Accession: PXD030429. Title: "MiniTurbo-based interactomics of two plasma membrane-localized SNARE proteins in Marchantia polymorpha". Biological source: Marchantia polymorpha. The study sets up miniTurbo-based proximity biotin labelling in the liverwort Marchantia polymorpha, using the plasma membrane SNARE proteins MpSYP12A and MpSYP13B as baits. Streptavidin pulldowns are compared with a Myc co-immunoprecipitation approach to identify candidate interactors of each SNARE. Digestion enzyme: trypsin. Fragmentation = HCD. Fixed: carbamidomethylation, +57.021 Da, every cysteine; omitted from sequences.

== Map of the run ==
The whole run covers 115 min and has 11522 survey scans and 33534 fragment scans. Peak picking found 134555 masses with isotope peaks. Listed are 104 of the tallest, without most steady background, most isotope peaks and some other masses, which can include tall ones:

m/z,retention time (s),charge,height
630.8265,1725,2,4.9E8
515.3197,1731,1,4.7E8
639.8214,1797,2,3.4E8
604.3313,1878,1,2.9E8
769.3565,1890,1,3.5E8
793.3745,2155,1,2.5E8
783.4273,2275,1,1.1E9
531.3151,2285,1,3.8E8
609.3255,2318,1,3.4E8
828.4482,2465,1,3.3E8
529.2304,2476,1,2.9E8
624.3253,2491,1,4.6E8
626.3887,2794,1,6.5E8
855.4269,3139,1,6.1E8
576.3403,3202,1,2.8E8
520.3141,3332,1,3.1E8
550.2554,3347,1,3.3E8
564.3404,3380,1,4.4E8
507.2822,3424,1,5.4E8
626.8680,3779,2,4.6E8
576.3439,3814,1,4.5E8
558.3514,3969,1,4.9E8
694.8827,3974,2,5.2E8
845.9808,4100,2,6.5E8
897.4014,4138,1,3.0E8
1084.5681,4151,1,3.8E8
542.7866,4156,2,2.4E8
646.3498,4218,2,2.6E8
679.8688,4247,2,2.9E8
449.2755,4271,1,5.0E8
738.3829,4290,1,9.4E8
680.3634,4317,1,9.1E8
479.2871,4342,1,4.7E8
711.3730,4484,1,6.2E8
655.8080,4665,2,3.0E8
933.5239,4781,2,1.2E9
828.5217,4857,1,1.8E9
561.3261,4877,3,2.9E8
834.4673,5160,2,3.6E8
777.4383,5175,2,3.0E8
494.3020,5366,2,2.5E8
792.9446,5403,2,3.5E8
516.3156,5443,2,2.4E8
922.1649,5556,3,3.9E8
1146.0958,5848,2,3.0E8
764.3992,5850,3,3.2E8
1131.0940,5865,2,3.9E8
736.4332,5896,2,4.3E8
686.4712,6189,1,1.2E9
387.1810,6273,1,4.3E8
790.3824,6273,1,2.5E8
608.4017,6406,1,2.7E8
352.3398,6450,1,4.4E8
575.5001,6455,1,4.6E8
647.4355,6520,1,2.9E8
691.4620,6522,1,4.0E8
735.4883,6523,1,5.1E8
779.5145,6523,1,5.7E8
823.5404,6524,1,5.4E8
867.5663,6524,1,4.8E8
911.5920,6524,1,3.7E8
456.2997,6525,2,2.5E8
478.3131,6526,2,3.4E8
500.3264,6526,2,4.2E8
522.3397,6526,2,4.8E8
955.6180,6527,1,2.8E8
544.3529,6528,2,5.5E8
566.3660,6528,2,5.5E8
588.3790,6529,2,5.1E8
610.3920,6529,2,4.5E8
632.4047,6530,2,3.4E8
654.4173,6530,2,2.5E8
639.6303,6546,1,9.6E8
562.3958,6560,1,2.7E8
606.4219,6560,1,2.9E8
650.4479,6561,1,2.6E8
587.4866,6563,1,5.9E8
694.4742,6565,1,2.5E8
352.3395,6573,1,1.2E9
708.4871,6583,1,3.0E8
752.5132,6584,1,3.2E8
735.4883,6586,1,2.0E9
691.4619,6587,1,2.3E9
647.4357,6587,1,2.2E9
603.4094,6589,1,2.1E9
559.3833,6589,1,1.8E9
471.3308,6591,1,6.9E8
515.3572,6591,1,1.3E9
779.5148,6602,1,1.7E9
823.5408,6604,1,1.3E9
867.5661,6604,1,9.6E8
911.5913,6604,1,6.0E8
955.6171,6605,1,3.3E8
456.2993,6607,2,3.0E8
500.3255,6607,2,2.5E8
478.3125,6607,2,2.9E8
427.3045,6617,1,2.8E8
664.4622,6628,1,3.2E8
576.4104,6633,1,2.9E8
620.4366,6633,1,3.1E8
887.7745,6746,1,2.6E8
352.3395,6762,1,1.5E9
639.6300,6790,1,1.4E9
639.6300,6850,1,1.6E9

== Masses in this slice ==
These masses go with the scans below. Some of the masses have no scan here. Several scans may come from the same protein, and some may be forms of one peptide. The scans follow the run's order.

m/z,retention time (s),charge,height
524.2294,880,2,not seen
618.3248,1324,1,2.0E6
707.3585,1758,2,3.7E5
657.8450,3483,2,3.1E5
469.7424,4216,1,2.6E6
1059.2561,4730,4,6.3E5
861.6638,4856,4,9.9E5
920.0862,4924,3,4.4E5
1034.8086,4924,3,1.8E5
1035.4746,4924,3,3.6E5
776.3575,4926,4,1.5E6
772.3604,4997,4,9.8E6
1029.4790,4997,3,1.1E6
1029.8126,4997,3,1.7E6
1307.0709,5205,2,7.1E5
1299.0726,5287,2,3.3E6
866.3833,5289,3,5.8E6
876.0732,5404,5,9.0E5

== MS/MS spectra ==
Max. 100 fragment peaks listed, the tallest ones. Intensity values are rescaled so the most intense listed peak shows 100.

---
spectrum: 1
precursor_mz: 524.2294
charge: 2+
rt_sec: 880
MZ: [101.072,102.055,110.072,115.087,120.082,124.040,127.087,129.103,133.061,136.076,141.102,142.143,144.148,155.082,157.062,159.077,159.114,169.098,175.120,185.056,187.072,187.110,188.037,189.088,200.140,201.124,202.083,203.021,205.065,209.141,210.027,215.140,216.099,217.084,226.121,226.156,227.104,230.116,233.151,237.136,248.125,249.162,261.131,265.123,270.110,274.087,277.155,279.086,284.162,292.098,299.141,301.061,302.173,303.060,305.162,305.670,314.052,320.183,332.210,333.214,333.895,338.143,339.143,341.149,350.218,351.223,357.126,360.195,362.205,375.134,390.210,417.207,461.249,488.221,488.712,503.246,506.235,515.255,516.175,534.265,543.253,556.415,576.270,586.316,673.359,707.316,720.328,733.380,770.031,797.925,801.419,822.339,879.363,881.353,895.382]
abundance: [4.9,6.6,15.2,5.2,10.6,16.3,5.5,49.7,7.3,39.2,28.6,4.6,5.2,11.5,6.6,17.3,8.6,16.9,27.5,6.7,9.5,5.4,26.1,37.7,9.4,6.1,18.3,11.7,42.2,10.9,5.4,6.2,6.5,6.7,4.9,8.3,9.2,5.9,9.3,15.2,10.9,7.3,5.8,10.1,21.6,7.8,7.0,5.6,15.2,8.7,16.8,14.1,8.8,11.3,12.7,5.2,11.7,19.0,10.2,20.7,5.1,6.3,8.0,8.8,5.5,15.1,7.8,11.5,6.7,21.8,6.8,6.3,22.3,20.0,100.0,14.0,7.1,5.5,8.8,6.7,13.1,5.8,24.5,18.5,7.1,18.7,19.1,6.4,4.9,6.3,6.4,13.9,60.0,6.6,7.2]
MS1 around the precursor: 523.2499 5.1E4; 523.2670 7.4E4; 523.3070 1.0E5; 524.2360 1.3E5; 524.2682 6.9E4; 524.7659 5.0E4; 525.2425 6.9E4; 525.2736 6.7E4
Call: APGDMDASQR
Confidence: 99%
From: SP-RING-type domain-containing protein (Mp_1g26420, A0AAF6AUI0)
Interpreted peaks:
- 101.072: immonium Q
- 141.102: a2
- 169.098: b2
- 175.120: y1
- 226.121: b3
- 270.110: internal PGD
- 341.149: b4
- 390.210: y3
- 461.249: y4
- 488.712: y9^2+
- 516.175: internal PGDMD
- 576.270: y5
- 707.316: y6
- 822.339: y7
- 879.363: y8

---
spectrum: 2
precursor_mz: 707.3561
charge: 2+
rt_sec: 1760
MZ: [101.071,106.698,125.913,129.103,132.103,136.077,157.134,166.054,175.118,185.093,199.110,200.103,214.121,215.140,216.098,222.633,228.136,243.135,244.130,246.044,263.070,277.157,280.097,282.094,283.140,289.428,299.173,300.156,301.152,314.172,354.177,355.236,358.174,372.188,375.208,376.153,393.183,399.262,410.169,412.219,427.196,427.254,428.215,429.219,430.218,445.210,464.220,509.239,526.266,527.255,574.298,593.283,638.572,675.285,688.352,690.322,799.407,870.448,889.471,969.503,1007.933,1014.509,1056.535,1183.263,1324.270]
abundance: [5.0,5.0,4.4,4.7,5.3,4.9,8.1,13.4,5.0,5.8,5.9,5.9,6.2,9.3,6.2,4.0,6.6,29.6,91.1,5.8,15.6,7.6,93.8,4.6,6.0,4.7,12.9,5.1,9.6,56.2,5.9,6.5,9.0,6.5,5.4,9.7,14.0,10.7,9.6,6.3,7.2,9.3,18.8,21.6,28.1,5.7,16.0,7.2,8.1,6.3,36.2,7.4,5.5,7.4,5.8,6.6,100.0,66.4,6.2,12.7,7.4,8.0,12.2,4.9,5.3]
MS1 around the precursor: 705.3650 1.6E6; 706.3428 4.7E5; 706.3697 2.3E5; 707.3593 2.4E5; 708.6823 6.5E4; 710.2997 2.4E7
Call: SGVNSVAPQPGTGSR
Confidence: 99%
From: SP-RING-type domain-containing protein (Mp_1g26420, A0AAF6AUI0)
Interpreted peaks:
- 101.071: immonium Q
- 175.118: y1
- 216.098: internal GTG
- 244.130: b3
- 283.140: internal QPG
- 301.152: internal VNS
- 358.174: b4
- 372.188: internal NSVA
- 427.196: b5-H2O
- 445.210: b5
- 526.266: b6-H2O
- 527.255: b6-NH3
- 574.298: y6
- 799.407: y8
- 870.448: y9
- 969.503: y10
- 1056.535: y11

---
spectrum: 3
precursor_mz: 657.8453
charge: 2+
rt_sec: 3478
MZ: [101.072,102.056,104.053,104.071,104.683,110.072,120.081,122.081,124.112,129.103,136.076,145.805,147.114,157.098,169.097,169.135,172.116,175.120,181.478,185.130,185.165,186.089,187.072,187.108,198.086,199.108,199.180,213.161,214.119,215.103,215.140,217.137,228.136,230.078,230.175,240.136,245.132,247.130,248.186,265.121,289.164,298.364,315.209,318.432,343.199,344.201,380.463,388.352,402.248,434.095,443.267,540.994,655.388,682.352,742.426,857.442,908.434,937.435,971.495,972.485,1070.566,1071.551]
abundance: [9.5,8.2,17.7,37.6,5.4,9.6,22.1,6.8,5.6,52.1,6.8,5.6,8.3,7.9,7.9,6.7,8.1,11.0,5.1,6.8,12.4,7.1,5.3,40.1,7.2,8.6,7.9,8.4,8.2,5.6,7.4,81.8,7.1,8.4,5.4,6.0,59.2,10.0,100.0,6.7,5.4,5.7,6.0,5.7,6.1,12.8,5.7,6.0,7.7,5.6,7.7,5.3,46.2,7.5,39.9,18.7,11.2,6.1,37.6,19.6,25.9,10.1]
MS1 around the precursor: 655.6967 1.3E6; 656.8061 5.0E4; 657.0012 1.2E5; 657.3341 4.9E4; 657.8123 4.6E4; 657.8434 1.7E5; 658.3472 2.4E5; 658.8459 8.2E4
Call: MLVNDSPGVLNR
Confidence: 99%
From: ACT domain-containing protein (AXG93_1335s1440, A0A176W859)
Interpreted peaks:
- 104.053: immonium M
- 175.120: y1
- 217.137: a2
- 245.132: b2
- 289.164: y2
- 344.201: b3
- 402.248: y3
- 655.388: y6
- 742.426: y7
- 857.442: y8
- 971.495: y9
- 1070.566: y10

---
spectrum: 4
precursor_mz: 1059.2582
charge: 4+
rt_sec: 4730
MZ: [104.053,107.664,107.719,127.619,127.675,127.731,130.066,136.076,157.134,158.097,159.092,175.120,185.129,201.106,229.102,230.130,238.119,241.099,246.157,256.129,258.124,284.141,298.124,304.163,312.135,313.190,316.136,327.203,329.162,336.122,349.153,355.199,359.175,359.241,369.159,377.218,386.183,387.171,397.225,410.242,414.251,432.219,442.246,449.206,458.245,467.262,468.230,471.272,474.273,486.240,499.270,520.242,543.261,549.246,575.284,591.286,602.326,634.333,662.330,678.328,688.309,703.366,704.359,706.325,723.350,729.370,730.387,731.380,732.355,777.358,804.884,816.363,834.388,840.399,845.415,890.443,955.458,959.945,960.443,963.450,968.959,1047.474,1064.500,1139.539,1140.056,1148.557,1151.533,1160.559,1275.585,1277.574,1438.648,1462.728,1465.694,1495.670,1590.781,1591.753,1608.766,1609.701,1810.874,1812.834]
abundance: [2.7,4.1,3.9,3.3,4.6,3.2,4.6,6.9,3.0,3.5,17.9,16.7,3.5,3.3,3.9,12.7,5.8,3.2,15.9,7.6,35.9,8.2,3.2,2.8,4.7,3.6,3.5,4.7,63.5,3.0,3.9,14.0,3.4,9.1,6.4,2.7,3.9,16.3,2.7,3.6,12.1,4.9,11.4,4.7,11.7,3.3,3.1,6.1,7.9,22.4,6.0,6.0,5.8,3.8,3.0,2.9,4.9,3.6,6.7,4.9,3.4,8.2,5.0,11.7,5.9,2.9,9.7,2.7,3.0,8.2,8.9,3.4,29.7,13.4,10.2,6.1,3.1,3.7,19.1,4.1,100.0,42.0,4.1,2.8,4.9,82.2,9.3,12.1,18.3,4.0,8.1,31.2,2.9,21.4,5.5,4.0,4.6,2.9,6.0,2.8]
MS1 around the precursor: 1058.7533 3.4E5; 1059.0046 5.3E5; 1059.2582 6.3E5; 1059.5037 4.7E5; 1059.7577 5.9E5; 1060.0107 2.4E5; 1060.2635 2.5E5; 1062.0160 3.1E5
Call: not identified

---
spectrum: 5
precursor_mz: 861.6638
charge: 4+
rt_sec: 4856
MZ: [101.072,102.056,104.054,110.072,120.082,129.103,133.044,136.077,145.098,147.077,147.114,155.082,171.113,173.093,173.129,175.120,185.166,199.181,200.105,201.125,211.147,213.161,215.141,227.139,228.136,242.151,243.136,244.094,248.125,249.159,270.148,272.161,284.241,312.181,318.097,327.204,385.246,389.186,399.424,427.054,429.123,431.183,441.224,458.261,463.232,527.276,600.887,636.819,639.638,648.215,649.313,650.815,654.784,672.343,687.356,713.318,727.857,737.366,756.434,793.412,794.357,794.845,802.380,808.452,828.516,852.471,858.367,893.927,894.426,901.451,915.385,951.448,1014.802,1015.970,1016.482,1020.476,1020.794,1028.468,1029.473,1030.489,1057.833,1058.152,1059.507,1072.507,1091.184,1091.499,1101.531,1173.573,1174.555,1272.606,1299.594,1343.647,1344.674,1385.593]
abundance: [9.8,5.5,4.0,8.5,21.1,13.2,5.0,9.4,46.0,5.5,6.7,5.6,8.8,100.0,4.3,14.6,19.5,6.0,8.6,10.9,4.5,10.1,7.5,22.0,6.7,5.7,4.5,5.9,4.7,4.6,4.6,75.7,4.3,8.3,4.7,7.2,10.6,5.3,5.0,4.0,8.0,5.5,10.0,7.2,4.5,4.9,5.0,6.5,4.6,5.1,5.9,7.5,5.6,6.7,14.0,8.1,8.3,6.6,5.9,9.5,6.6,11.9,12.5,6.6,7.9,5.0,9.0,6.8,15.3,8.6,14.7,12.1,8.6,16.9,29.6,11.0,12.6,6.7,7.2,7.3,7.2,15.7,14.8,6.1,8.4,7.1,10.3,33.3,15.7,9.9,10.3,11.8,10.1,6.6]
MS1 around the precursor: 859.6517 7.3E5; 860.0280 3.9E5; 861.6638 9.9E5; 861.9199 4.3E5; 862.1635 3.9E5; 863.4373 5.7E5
Call: TAVIGSRAPEDSDIEDSDIQAVNGTVDFVEHR isolated at M+1
Confidence: 98%
From: ACT domain-containing protein (AXG93_1335s1440, A0A176W859)
Interpreted peaks:
- 101.072: immonium Q
- 102.056: immonium E
- 110.072: immonium H
- 120.082: immonium F
- 145.098: a2
- 155.082: b2-H2O
- 171.113: internal AV
- 173.093: b2
- 173.129: internal TV-CO
- 175.120: y1
- 185.166: internal VI-CO
- 200.105: internal QA
- 201.125: internal TV
- 213.161: internal VI
- 242.151: internal IQ
- 243.136: internal IE
- 272.161: b3
- 312.181: y2
- 385.246: b4
- 441.224: y3
- 636.819: y11^2+
- 672.343: y12^2+
- 687.356: y5
- 727.857: y13-NH3^2+
- 756.434: b8
- 802.380: y6
- 893.927: y16^2+
- 894.426: y16^2+ iso1
- 901.451: y7
- 951.448: y17^2+
- 1015.970: y18^2+
- 1057.833: y29^3+
- 1059.507: y9
- 1072.507: y19^2+
- 1173.573: y10
- 1299.594: b13
- 1343.647: y12

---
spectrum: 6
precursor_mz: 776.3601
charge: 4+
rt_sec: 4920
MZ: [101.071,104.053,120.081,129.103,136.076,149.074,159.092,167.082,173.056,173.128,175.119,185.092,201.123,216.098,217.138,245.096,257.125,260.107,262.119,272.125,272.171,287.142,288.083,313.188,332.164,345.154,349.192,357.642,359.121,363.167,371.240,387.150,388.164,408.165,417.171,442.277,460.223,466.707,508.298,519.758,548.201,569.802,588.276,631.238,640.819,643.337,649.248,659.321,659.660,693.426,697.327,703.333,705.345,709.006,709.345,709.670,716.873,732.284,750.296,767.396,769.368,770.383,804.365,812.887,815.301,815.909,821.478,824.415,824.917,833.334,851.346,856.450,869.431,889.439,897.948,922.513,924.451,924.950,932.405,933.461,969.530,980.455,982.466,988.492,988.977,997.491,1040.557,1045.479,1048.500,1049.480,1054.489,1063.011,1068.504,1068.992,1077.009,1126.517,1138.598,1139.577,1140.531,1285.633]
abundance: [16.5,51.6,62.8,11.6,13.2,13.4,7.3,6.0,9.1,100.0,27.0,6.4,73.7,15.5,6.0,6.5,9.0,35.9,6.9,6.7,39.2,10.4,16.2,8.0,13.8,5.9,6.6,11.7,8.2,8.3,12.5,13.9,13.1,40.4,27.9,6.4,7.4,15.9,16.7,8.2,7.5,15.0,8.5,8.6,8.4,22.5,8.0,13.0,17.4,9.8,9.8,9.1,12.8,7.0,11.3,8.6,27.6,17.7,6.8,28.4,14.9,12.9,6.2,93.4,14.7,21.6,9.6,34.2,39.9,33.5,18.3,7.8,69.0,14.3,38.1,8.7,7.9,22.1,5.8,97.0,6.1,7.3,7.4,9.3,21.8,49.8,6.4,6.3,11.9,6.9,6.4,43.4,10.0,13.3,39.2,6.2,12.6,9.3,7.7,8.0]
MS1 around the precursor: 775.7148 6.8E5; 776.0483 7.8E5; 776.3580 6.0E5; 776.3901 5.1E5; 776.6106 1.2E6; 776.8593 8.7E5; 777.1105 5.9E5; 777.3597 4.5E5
Call: M[Oxidation]PSDTTTTVGDDAFNTFFSETGAGKHVPR
Confidence: 98%
From: Tubulin alpha chain (Mp_4g00550, A0AAF6B4W7)
Interpreted peaks:
- 104.053: immonium M
- 120.081: immonium F
- 167.082: internal PS-H2O
- 173.056: internal GD
- 173.128: internal TV-CO
- 175.119: y1
- 185.092: internal PS
- 201.123: internal TV
- 216.098: internal NT
- 245.096: b2
- 262.119: internal FN
- 272.125: internal VGD
- 272.171: y2
- 288.083: internal GDD
- 345.154: internal FNT-H2O
- 359.121: internal GDDA
- 363.167: internal FNT
- 371.240: y3
- 387.150: internal VGDD
- 508.298: y4
- 548.201: b5
- 569.802: y11^2+
- 631.238: b6-H2O
- 643.337: y12^2+
- 649.248: b6
- 693.426: y6
- 716.873: y13^2+
- 732.284: b7-H2O
- 750.296: b7
- 767.396: y14^2+
- 815.909: y15-NH3^2+
- 821.478: y8
- 824.415: y15^2+
- 824.917: y15^2+ iso1
- 833.334: b8-H2O
- 851.346: b8
- 889.439: y16-NH3^2+
- 897.948: y16^2+
- 922.513: y9
- 924.950: y17-NH3^2+
- 932.405: b9-H2O
- 933.461: y17^2+
- 982.466: y18-NH3^2+
- 1048.500: y19^2+
- 1068.504: y20-NH3^2+
- 1077.009: y20^2+
- 1138.598: y11

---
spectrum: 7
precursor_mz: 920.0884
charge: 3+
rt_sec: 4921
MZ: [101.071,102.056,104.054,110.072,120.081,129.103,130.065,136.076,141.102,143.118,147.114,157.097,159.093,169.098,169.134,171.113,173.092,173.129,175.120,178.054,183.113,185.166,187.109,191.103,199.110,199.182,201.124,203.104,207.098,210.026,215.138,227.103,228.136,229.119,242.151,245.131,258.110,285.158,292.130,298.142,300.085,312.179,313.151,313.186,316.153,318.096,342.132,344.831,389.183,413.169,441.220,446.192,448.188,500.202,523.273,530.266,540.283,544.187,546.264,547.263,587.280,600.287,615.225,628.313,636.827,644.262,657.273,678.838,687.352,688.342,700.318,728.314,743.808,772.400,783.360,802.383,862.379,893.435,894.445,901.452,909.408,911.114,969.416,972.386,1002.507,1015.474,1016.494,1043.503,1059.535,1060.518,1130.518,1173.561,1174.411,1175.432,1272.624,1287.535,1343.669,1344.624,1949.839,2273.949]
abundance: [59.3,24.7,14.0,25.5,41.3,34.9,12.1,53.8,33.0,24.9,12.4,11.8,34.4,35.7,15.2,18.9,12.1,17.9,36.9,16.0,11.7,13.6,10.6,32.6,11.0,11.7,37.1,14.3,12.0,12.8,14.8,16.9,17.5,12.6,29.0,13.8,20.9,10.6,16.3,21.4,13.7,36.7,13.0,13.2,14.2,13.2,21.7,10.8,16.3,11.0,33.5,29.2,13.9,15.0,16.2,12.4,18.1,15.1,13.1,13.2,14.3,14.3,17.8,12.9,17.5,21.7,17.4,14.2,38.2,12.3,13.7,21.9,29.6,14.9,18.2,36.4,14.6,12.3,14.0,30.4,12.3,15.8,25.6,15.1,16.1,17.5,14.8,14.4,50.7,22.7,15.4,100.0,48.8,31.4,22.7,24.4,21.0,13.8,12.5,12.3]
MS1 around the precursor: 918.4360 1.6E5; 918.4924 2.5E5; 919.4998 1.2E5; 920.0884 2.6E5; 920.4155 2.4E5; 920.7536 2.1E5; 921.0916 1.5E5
Call: APEDSDIEDSDIQAVNGTVDFVEHR
Confidence: 99%
From: ACT domain-containing protein (AXG93_1335s1440, A0A176W859)
Interpreted peaks:
- 101.071: immonium Q
- 102.056: immonium E
- 110.072: immonium H
- 120.081: immonium F
- 141.102: a2
- 169.098: b2
- 175.120: y1
- 285.158: internal AVN
- 298.142: b3
- 300.085: internal DSD-H2O
- 312.179: y2
- 313.186: internal IQA
- 316.153: internal SDI
- 318.096: internal DSD
- 342.132: internal PED
- 413.169: b4
- 441.220: y3
- 500.202: b5
- 530.266: y9^2+
- 540.283: y4
- 544.187: internal PEDSD
- 587.280: y10^2+
- 615.225: b6
- 628.313: y11-NH3^2+
- 636.827: y11^2+
- 657.273: internal PEDSDI
- 687.352: y5
- 700.318: a7
- 728.314: b7
- 802.383: y6
- 901.452: y7
- 972.386: b9
- 1002.507: y8
- 1059.535: y9
- 1173.561: y10
- 1272.624: y11
- 1287.535: b12
- 1343.669: y12

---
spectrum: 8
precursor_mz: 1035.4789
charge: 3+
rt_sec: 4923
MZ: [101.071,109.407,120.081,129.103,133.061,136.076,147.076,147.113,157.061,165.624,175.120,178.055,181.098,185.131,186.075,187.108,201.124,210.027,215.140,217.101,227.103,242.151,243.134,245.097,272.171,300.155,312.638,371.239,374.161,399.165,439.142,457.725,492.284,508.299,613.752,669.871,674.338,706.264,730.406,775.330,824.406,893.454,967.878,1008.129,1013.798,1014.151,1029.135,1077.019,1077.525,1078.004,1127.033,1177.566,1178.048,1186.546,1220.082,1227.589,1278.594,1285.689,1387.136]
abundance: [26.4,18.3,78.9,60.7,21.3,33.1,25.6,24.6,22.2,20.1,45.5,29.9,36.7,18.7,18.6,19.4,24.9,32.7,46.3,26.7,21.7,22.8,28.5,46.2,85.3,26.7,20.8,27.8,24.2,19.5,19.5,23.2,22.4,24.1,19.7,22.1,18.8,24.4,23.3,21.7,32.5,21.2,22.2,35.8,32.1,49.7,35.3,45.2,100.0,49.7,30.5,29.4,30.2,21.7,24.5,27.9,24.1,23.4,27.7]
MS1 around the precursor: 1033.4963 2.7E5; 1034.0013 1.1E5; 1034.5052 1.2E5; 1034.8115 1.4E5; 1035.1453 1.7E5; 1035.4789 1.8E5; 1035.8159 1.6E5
Call: M[Oxidation]PSDTTTTVGDDAFNTFFSETGAGKHVPR isolated at M+2
Confidence: 90%
From: Tubulin alpha chain (Mp_4g00550, A0AAF6B4W7)
Interpreted peaks:
- 120.081: immonium F
- 175.120: y1
- 181.098: b2-CH4SO
- 217.101: a2
- 245.097: b2
- 272.171: y2
- 371.239: y3
- 508.299: y4
- 824.406: y15^2+
- 1029.135: precursor-NH3^3+
- 1077.019: y20^2+
- 1077.525: y20^2+ iso1
- 1227.589: y23^2+
- 1285.689: y12

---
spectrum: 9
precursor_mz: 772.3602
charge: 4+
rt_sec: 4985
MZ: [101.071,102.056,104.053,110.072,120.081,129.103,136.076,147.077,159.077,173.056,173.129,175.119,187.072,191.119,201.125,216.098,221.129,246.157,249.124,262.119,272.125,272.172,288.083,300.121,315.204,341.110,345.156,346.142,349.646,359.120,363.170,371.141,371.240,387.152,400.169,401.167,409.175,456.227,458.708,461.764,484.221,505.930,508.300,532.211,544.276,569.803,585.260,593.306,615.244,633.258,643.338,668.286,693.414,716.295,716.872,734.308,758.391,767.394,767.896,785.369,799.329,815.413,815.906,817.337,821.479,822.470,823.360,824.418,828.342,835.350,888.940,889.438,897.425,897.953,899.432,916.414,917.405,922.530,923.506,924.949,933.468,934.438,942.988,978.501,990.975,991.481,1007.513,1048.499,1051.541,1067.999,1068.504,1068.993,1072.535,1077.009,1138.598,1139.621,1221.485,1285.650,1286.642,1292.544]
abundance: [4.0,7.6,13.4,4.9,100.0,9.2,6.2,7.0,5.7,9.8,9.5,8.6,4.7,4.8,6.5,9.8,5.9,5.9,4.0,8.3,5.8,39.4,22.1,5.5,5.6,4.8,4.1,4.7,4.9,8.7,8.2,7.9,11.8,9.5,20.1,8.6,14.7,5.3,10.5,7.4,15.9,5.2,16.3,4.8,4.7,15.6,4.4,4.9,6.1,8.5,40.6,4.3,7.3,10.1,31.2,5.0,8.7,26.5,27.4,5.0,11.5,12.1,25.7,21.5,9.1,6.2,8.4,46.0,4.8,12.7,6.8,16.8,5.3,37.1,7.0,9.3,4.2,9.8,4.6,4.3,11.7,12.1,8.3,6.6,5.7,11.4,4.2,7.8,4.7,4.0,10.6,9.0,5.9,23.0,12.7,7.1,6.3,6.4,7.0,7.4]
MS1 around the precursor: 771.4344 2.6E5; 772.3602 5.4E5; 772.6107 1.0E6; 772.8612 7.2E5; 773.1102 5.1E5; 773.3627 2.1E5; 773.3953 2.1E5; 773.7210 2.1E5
Against scan 6, the neutral mass is about 16.00 Da lighter. Recurring here: scan 6's y12^2+, y13^2+, y14^2+, y15^2+, y16^2+, y17^2+, y19^2+ and y20^2+. Moved by the same mass: scan 6's b5 to 532.211, b6 to 633.258, b7 to 734.308, b8 to 835.350.
Call: MPSDTTTTVGDDAFNTFFSETGAGKHVPR
Confidence: 99%
From: Tubulin alpha chain (Mp_4g00550, A0AAF6B4W7)
Interpreted peaks:
- 102.056: immonium E
- 104.053: immonium M
- 110.072: immonium H
- 120.081: immonium F
- 159.077: internal TG
- 173.056: internal GD
- 173.129: internal TV-CO
- 175.119: y1
- 187.072: internal DA
- 201.125: internal TV
- 216.098: internal NT
- 221.129: internal TF-CO
- 249.124: internal TF
- 262.119: internal FN
- 272.125: internal VGD
- 272.172: y2
- 288.083: internal GDD
- 300.121: internal PSD
- 345.156: internal FNT-H2O
- 359.120: internal GDDA
- 363.170: internal FNT
- 371.240: y3
- 387.152: internal VGDD
- 401.167: internal PSDT
- 461.764: y9^2+
- 508.300: y4
- 532.211: b5
- 569.803: y11^2+
- 615.244: b6-H2O
- 633.258: b6
- 643.338: y12^2+
- 693.414: y6
- 716.295: b7-H2O
- 716.872: y13^2+
- 734.308: b7
- 758.391: y14-H2O^2+
- 767.394: y14^2+
- 767.896: y14^2+ iso1
- 815.413: y15-H2O^2+
- 815.906: y15-NH3^2+
- 817.337: b8-H2O
- 821.479: y8
- 824.418: y15^2+
- 835.350: b8
- 888.940: y16-H2O^2+
- 889.438: y16-NH3^2+
- 897.953: y16^2+
- 916.414: b9-H2O
- 922.530: y9
- 924.949: y17-NH3^2+
- 933.468: y17^2+
- 990.975: y18^2+
- 991.481: y18^2+ iso1
- 1048.499: y19^2+
- 1067.999: y20-H2O^2+
- 1068.504: y20-NH3^2+
- 1077.009: y20^2+
- 1138.598: y11
- 1221.485: b12
- 1285.650: y12
- 1286.642: y12 iso1
- 1292.544: b13

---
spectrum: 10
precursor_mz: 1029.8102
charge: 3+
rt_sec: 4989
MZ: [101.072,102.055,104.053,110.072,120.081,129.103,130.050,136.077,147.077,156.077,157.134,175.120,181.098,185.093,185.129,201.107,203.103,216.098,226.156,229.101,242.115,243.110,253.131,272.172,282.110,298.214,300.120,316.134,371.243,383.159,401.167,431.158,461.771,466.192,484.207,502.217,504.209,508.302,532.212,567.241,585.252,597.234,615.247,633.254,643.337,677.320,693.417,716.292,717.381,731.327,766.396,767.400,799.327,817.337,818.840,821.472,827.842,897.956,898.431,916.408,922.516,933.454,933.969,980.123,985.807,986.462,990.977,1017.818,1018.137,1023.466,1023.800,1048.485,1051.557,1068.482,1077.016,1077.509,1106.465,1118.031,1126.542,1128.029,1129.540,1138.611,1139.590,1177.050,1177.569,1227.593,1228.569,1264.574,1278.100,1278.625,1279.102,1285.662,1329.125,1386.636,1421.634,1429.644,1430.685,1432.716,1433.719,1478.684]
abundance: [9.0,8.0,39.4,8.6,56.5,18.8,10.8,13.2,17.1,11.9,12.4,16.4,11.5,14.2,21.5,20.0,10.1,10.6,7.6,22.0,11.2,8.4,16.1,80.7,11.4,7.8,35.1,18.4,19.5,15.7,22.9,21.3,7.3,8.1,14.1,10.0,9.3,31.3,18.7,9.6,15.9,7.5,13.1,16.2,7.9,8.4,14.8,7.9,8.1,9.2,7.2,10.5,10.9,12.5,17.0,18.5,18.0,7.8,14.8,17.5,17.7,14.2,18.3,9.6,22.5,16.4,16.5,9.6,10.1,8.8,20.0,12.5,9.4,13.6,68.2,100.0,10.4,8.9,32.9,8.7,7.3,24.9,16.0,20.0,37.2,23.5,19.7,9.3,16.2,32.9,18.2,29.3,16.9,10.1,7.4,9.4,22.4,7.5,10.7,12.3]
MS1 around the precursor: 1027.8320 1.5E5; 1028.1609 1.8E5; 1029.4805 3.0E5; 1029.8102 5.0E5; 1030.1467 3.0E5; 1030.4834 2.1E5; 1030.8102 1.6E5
Call: MPSDTTTTVGDDAFNTFFSETGAGKHVPR isolated at M+1
Confidence: 99%
From: Tubulin alpha chain (Mp_4g00550, A0AAF6B4W7)
Interpreted peaks:
- 102.055: immonium E
- 104.053: immonium M
- 110.072: immonium H
- 120.081: immonium F
- 175.120: y1
- 185.093: internal PS
- 201.107: a2
- 203.103: internal TT
- 216.098: internal NT
- 229.101: b2
- 272.172: y2
- 282.110: internal PSD-H2O
- 300.120: internal PSD
- 316.134: b3
- 371.243: y3
- 401.167: internal PSDT
- 431.158: b4
- 461.771: y9^2+
- 502.217: internal PSDTT
- 508.302: y4
- 532.212: b5
- 615.247: b6-H2O
- 633.254: b6
- 643.337: y12^2+
- 693.417: y6
- 716.292: b7-H2O
- 767.400: y14^2+
- 817.337: b8-H2O
- 821.472: y8
- 897.956: y16^2+
- 916.408: b9-H2O
- 922.516: y9
- 933.454: y17^2+
- 990.977: y18^2+
- 1023.466: precursor-H2O^3+
- 1023.800: precursor-NH3^3+
- 1048.485: y19^2+
- 1051.557: y10
- 1068.482: y20-NH3^2+
- 1077.016: y20^2+
- 1077.509: y20^2+ iso1
- 1106.465: b11
- 1118.031: y21-NH3^2+
- 1126.542: y21^2+
- 1138.611: y11
- 1177.050: y22^2+
- 1227.593: y23^2+
- 1278.100: y24^2+
- 1285.662: y12
- 1429.644: y27^2+
- 1432.716: y13
- 1433.719: y13 iso1

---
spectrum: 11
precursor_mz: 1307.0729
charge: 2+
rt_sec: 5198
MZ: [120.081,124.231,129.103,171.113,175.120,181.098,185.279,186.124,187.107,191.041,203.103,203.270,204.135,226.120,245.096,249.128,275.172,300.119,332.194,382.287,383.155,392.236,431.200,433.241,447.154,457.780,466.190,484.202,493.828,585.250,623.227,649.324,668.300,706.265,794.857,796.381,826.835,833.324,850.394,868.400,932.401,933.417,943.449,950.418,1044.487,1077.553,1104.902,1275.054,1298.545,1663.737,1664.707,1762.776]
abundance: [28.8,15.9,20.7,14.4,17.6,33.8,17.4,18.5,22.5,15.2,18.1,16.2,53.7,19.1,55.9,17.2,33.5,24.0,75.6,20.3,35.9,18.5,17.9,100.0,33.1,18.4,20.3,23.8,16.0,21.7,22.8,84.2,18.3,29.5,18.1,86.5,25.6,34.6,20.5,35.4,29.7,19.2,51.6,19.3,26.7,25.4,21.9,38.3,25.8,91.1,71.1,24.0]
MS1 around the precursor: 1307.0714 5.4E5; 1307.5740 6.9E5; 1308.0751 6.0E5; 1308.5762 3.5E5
Compared with scan 6, this peptide measures about 489.28 Da lighter. Shared peaks include scan 6's b2. Shifted by that mass: that scan's y8 to 332.194 (y4 here), y9 to 433.241 (y5 here), y11 to 649.324 (y7 here).
Call: M[Oxidation]PSDTTTTVGDDAFNTFFSETGAGK
Confidence: 99%
From: Tubulin alpha chain (Mp_4g00550, A0AAF6B4W7)
Interpreted peaks:
- 120.081: immonium F
- 129.103: y1-H2O
- 181.098: b2-CH4SO
- 186.124: y2-H2O
- 187.107: y2-NH3
- 203.103: internal TT
- 204.135: y2
- 245.096: b2
- 275.172: y3
- 300.119: internal PSD
- 332.194: y4
- 383.155: b4-CH4SO
- 433.241: y5
- 447.154: b4
- 484.202: b5-CH4SO
- 585.250: b6-CH4SO
- 649.324: y7
- 794.857: y15-H2O^2+
- 796.381: y8
- 833.324: b8-H2O
- 932.401: b9-H2O
- 943.449: y9
- 950.418: b9
- 1044.487: y10
- 1298.545: precursor-NH3^2+
- 1663.737: y16
- 1762.776: y17

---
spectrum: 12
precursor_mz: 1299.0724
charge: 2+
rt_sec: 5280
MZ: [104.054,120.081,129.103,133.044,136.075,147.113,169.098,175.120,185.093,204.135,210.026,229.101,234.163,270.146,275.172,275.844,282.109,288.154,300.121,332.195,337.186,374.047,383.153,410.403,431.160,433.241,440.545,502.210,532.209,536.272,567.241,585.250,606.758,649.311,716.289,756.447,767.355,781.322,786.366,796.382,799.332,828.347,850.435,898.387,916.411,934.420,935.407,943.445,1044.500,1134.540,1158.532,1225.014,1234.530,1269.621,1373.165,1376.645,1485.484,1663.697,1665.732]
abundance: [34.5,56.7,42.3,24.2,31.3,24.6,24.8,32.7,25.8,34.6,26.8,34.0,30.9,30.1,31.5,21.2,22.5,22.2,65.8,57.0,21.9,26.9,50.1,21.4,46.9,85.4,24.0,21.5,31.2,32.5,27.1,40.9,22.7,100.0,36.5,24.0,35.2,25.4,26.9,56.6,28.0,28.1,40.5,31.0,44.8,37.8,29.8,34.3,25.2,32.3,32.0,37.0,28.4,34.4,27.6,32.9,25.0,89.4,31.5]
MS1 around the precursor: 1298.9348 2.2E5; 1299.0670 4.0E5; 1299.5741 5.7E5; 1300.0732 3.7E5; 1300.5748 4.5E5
Relative to scan 11, this peptide measures about 16.00 Da lighter. Recurring here: that scan's y2, y3, y4, y5, y7, y8, y9 and y10. Moved by the same mass: scan 11's b2 to 229.101, b4 to 431.160, b9 to 934.420.
Call: MPSDTTTTVGDDAFNTFFSETGAGK
Confidence: 99%
From: Tubulin alpha chain (Mp_4g00550, A0AAF6B4W7)
Interpreted peaks:
- 104.054: immonium M
- 120.081: immonium F
- 129.103: y1-H2O
- 147.113: y1
- 185.093: internal PS
- 204.135: y2
- 229.101: b2
- 275.172: y3
- 282.109: internal PSD-H2O
- 300.121: internal PSD
- 332.195: y4
- 431.160: b4
- 433.241: y5
- 532.209: b5
- 649.311: y7
- 716.289: b7-H2O
- 796.382: y8
- 916.411: b9-H2O
- 934.420: b9
- 943.445: y9
- 1044.500: y10
- 1158.532: y11
- 1376.645: y13

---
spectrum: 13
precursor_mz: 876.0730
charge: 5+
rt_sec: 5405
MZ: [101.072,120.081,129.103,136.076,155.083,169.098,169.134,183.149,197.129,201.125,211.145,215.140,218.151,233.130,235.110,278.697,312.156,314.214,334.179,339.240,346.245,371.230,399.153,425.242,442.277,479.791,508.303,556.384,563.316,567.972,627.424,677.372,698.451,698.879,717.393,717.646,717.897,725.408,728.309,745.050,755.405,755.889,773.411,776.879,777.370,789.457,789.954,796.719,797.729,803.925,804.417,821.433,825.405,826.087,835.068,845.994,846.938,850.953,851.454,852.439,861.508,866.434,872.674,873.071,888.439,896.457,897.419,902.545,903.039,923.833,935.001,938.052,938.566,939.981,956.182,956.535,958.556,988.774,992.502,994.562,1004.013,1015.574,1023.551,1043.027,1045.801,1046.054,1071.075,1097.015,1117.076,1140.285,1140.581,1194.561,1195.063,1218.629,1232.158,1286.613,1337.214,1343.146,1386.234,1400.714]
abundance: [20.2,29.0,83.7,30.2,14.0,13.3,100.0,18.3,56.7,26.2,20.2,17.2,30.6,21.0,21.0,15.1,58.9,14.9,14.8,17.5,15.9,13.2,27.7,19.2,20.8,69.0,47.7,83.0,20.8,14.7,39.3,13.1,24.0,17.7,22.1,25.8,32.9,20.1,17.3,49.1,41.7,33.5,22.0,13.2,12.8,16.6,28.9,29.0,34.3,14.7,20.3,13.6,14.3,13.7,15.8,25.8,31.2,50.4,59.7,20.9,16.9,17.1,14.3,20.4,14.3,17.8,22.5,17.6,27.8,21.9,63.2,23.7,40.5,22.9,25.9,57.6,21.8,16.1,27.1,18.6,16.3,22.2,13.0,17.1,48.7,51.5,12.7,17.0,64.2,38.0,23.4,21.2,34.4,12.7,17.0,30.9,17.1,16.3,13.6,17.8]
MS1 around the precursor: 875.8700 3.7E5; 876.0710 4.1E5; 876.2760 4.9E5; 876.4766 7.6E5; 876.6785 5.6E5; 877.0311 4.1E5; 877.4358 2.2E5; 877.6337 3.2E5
Call: unknown

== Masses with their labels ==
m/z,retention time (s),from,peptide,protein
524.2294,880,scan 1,APGDMDASQR,SP-RING-type domain-containing protein (A0AAF6AUI0)
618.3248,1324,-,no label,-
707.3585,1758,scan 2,SGVNSVAPQPGTGSR,SP-RING-type domain-containing protein (A0AAF6AUI0)
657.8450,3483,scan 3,MLVNDSPGVLNR,ACT domain-containing protein (A0A176W859)
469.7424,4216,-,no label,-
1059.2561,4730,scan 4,no label,-
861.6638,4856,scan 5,TAVIGSRAPEDSDIEDSDIQAVNGTVDFVEHR isolated at M+1,ACT domain-containing protein (A0A176W859)
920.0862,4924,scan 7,APEDSDIEDSDIQAVNGTVDFVEHR,ACT domain-containing protein (A0A176W859)
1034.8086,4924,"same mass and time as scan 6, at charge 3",M[Oxidation]PSDTTTTVGDDAFNTFFSETGAGKHVPR,Tubulin alpha chain (A0AAF6B4W7)
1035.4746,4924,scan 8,M[Oxidation]PSDTTTTVGDDAFNTFFSETGAGKHVPR isolated at M+2,Tubulin alpha chain (A0AAF6B4W7)
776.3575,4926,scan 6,M[Oxidation]PSDTTTTVGDDAFNTFFSETGAGKHVPR,Tubulin alpha chain (A0AAF6B4W7)
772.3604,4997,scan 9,MPSDTTTTVGDDAFNTFFSETGAGKHVPR,Tubulin alpha chain (A0AAF6B4W7)
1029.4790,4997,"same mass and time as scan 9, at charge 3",MPSDTTTTVGDDAFNTFFSETGAGKHVPR,Tubulin alpha chain (A0AAF6B4W7)
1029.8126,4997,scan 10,MPSDTTTTVGDDAFNTFFSETGAGKHVPR isolated at M+1,Tubulin alpha chain (A0AAF6B4W7)
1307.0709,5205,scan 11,M[Oxidation]PSDTTTTVGDDAFNTFFSETGAGK,Tubulin alpha chain (A0AAF6B4W7)
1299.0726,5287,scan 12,MPSDTTTTVGDDAFNTFFSETGAGK,Tubulin alpha chain (A0AAF6B4W7)
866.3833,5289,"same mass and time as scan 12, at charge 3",MPSDTTTTVGDDAFNTFFSETGAGK,Tubulin alpha chain (A0AAF6B4W7)
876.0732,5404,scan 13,no label,-

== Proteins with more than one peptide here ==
- Scans 1 and 2: 2 peptides of SP-RING-type domain-containing protein (Mp_1g26420, A0AAF6AUI0). These scans cover residues 653-662 and 833-847 of its 966 residues.
- Scans 3, 5 and 7: 3 peptides of ACT domain-containing protein (AXG93_1335s1440, A0A176W859). These scans cover residues 248-279 and 331-342 of its 496 residues.
- Scans 6, 8, 9, 10, 11 and 12: 2 peptides of Tubulin alpha chain (Mp_4g00550, A0AAF6B4W7). These scans cover residues 36-64 of its 451 residues.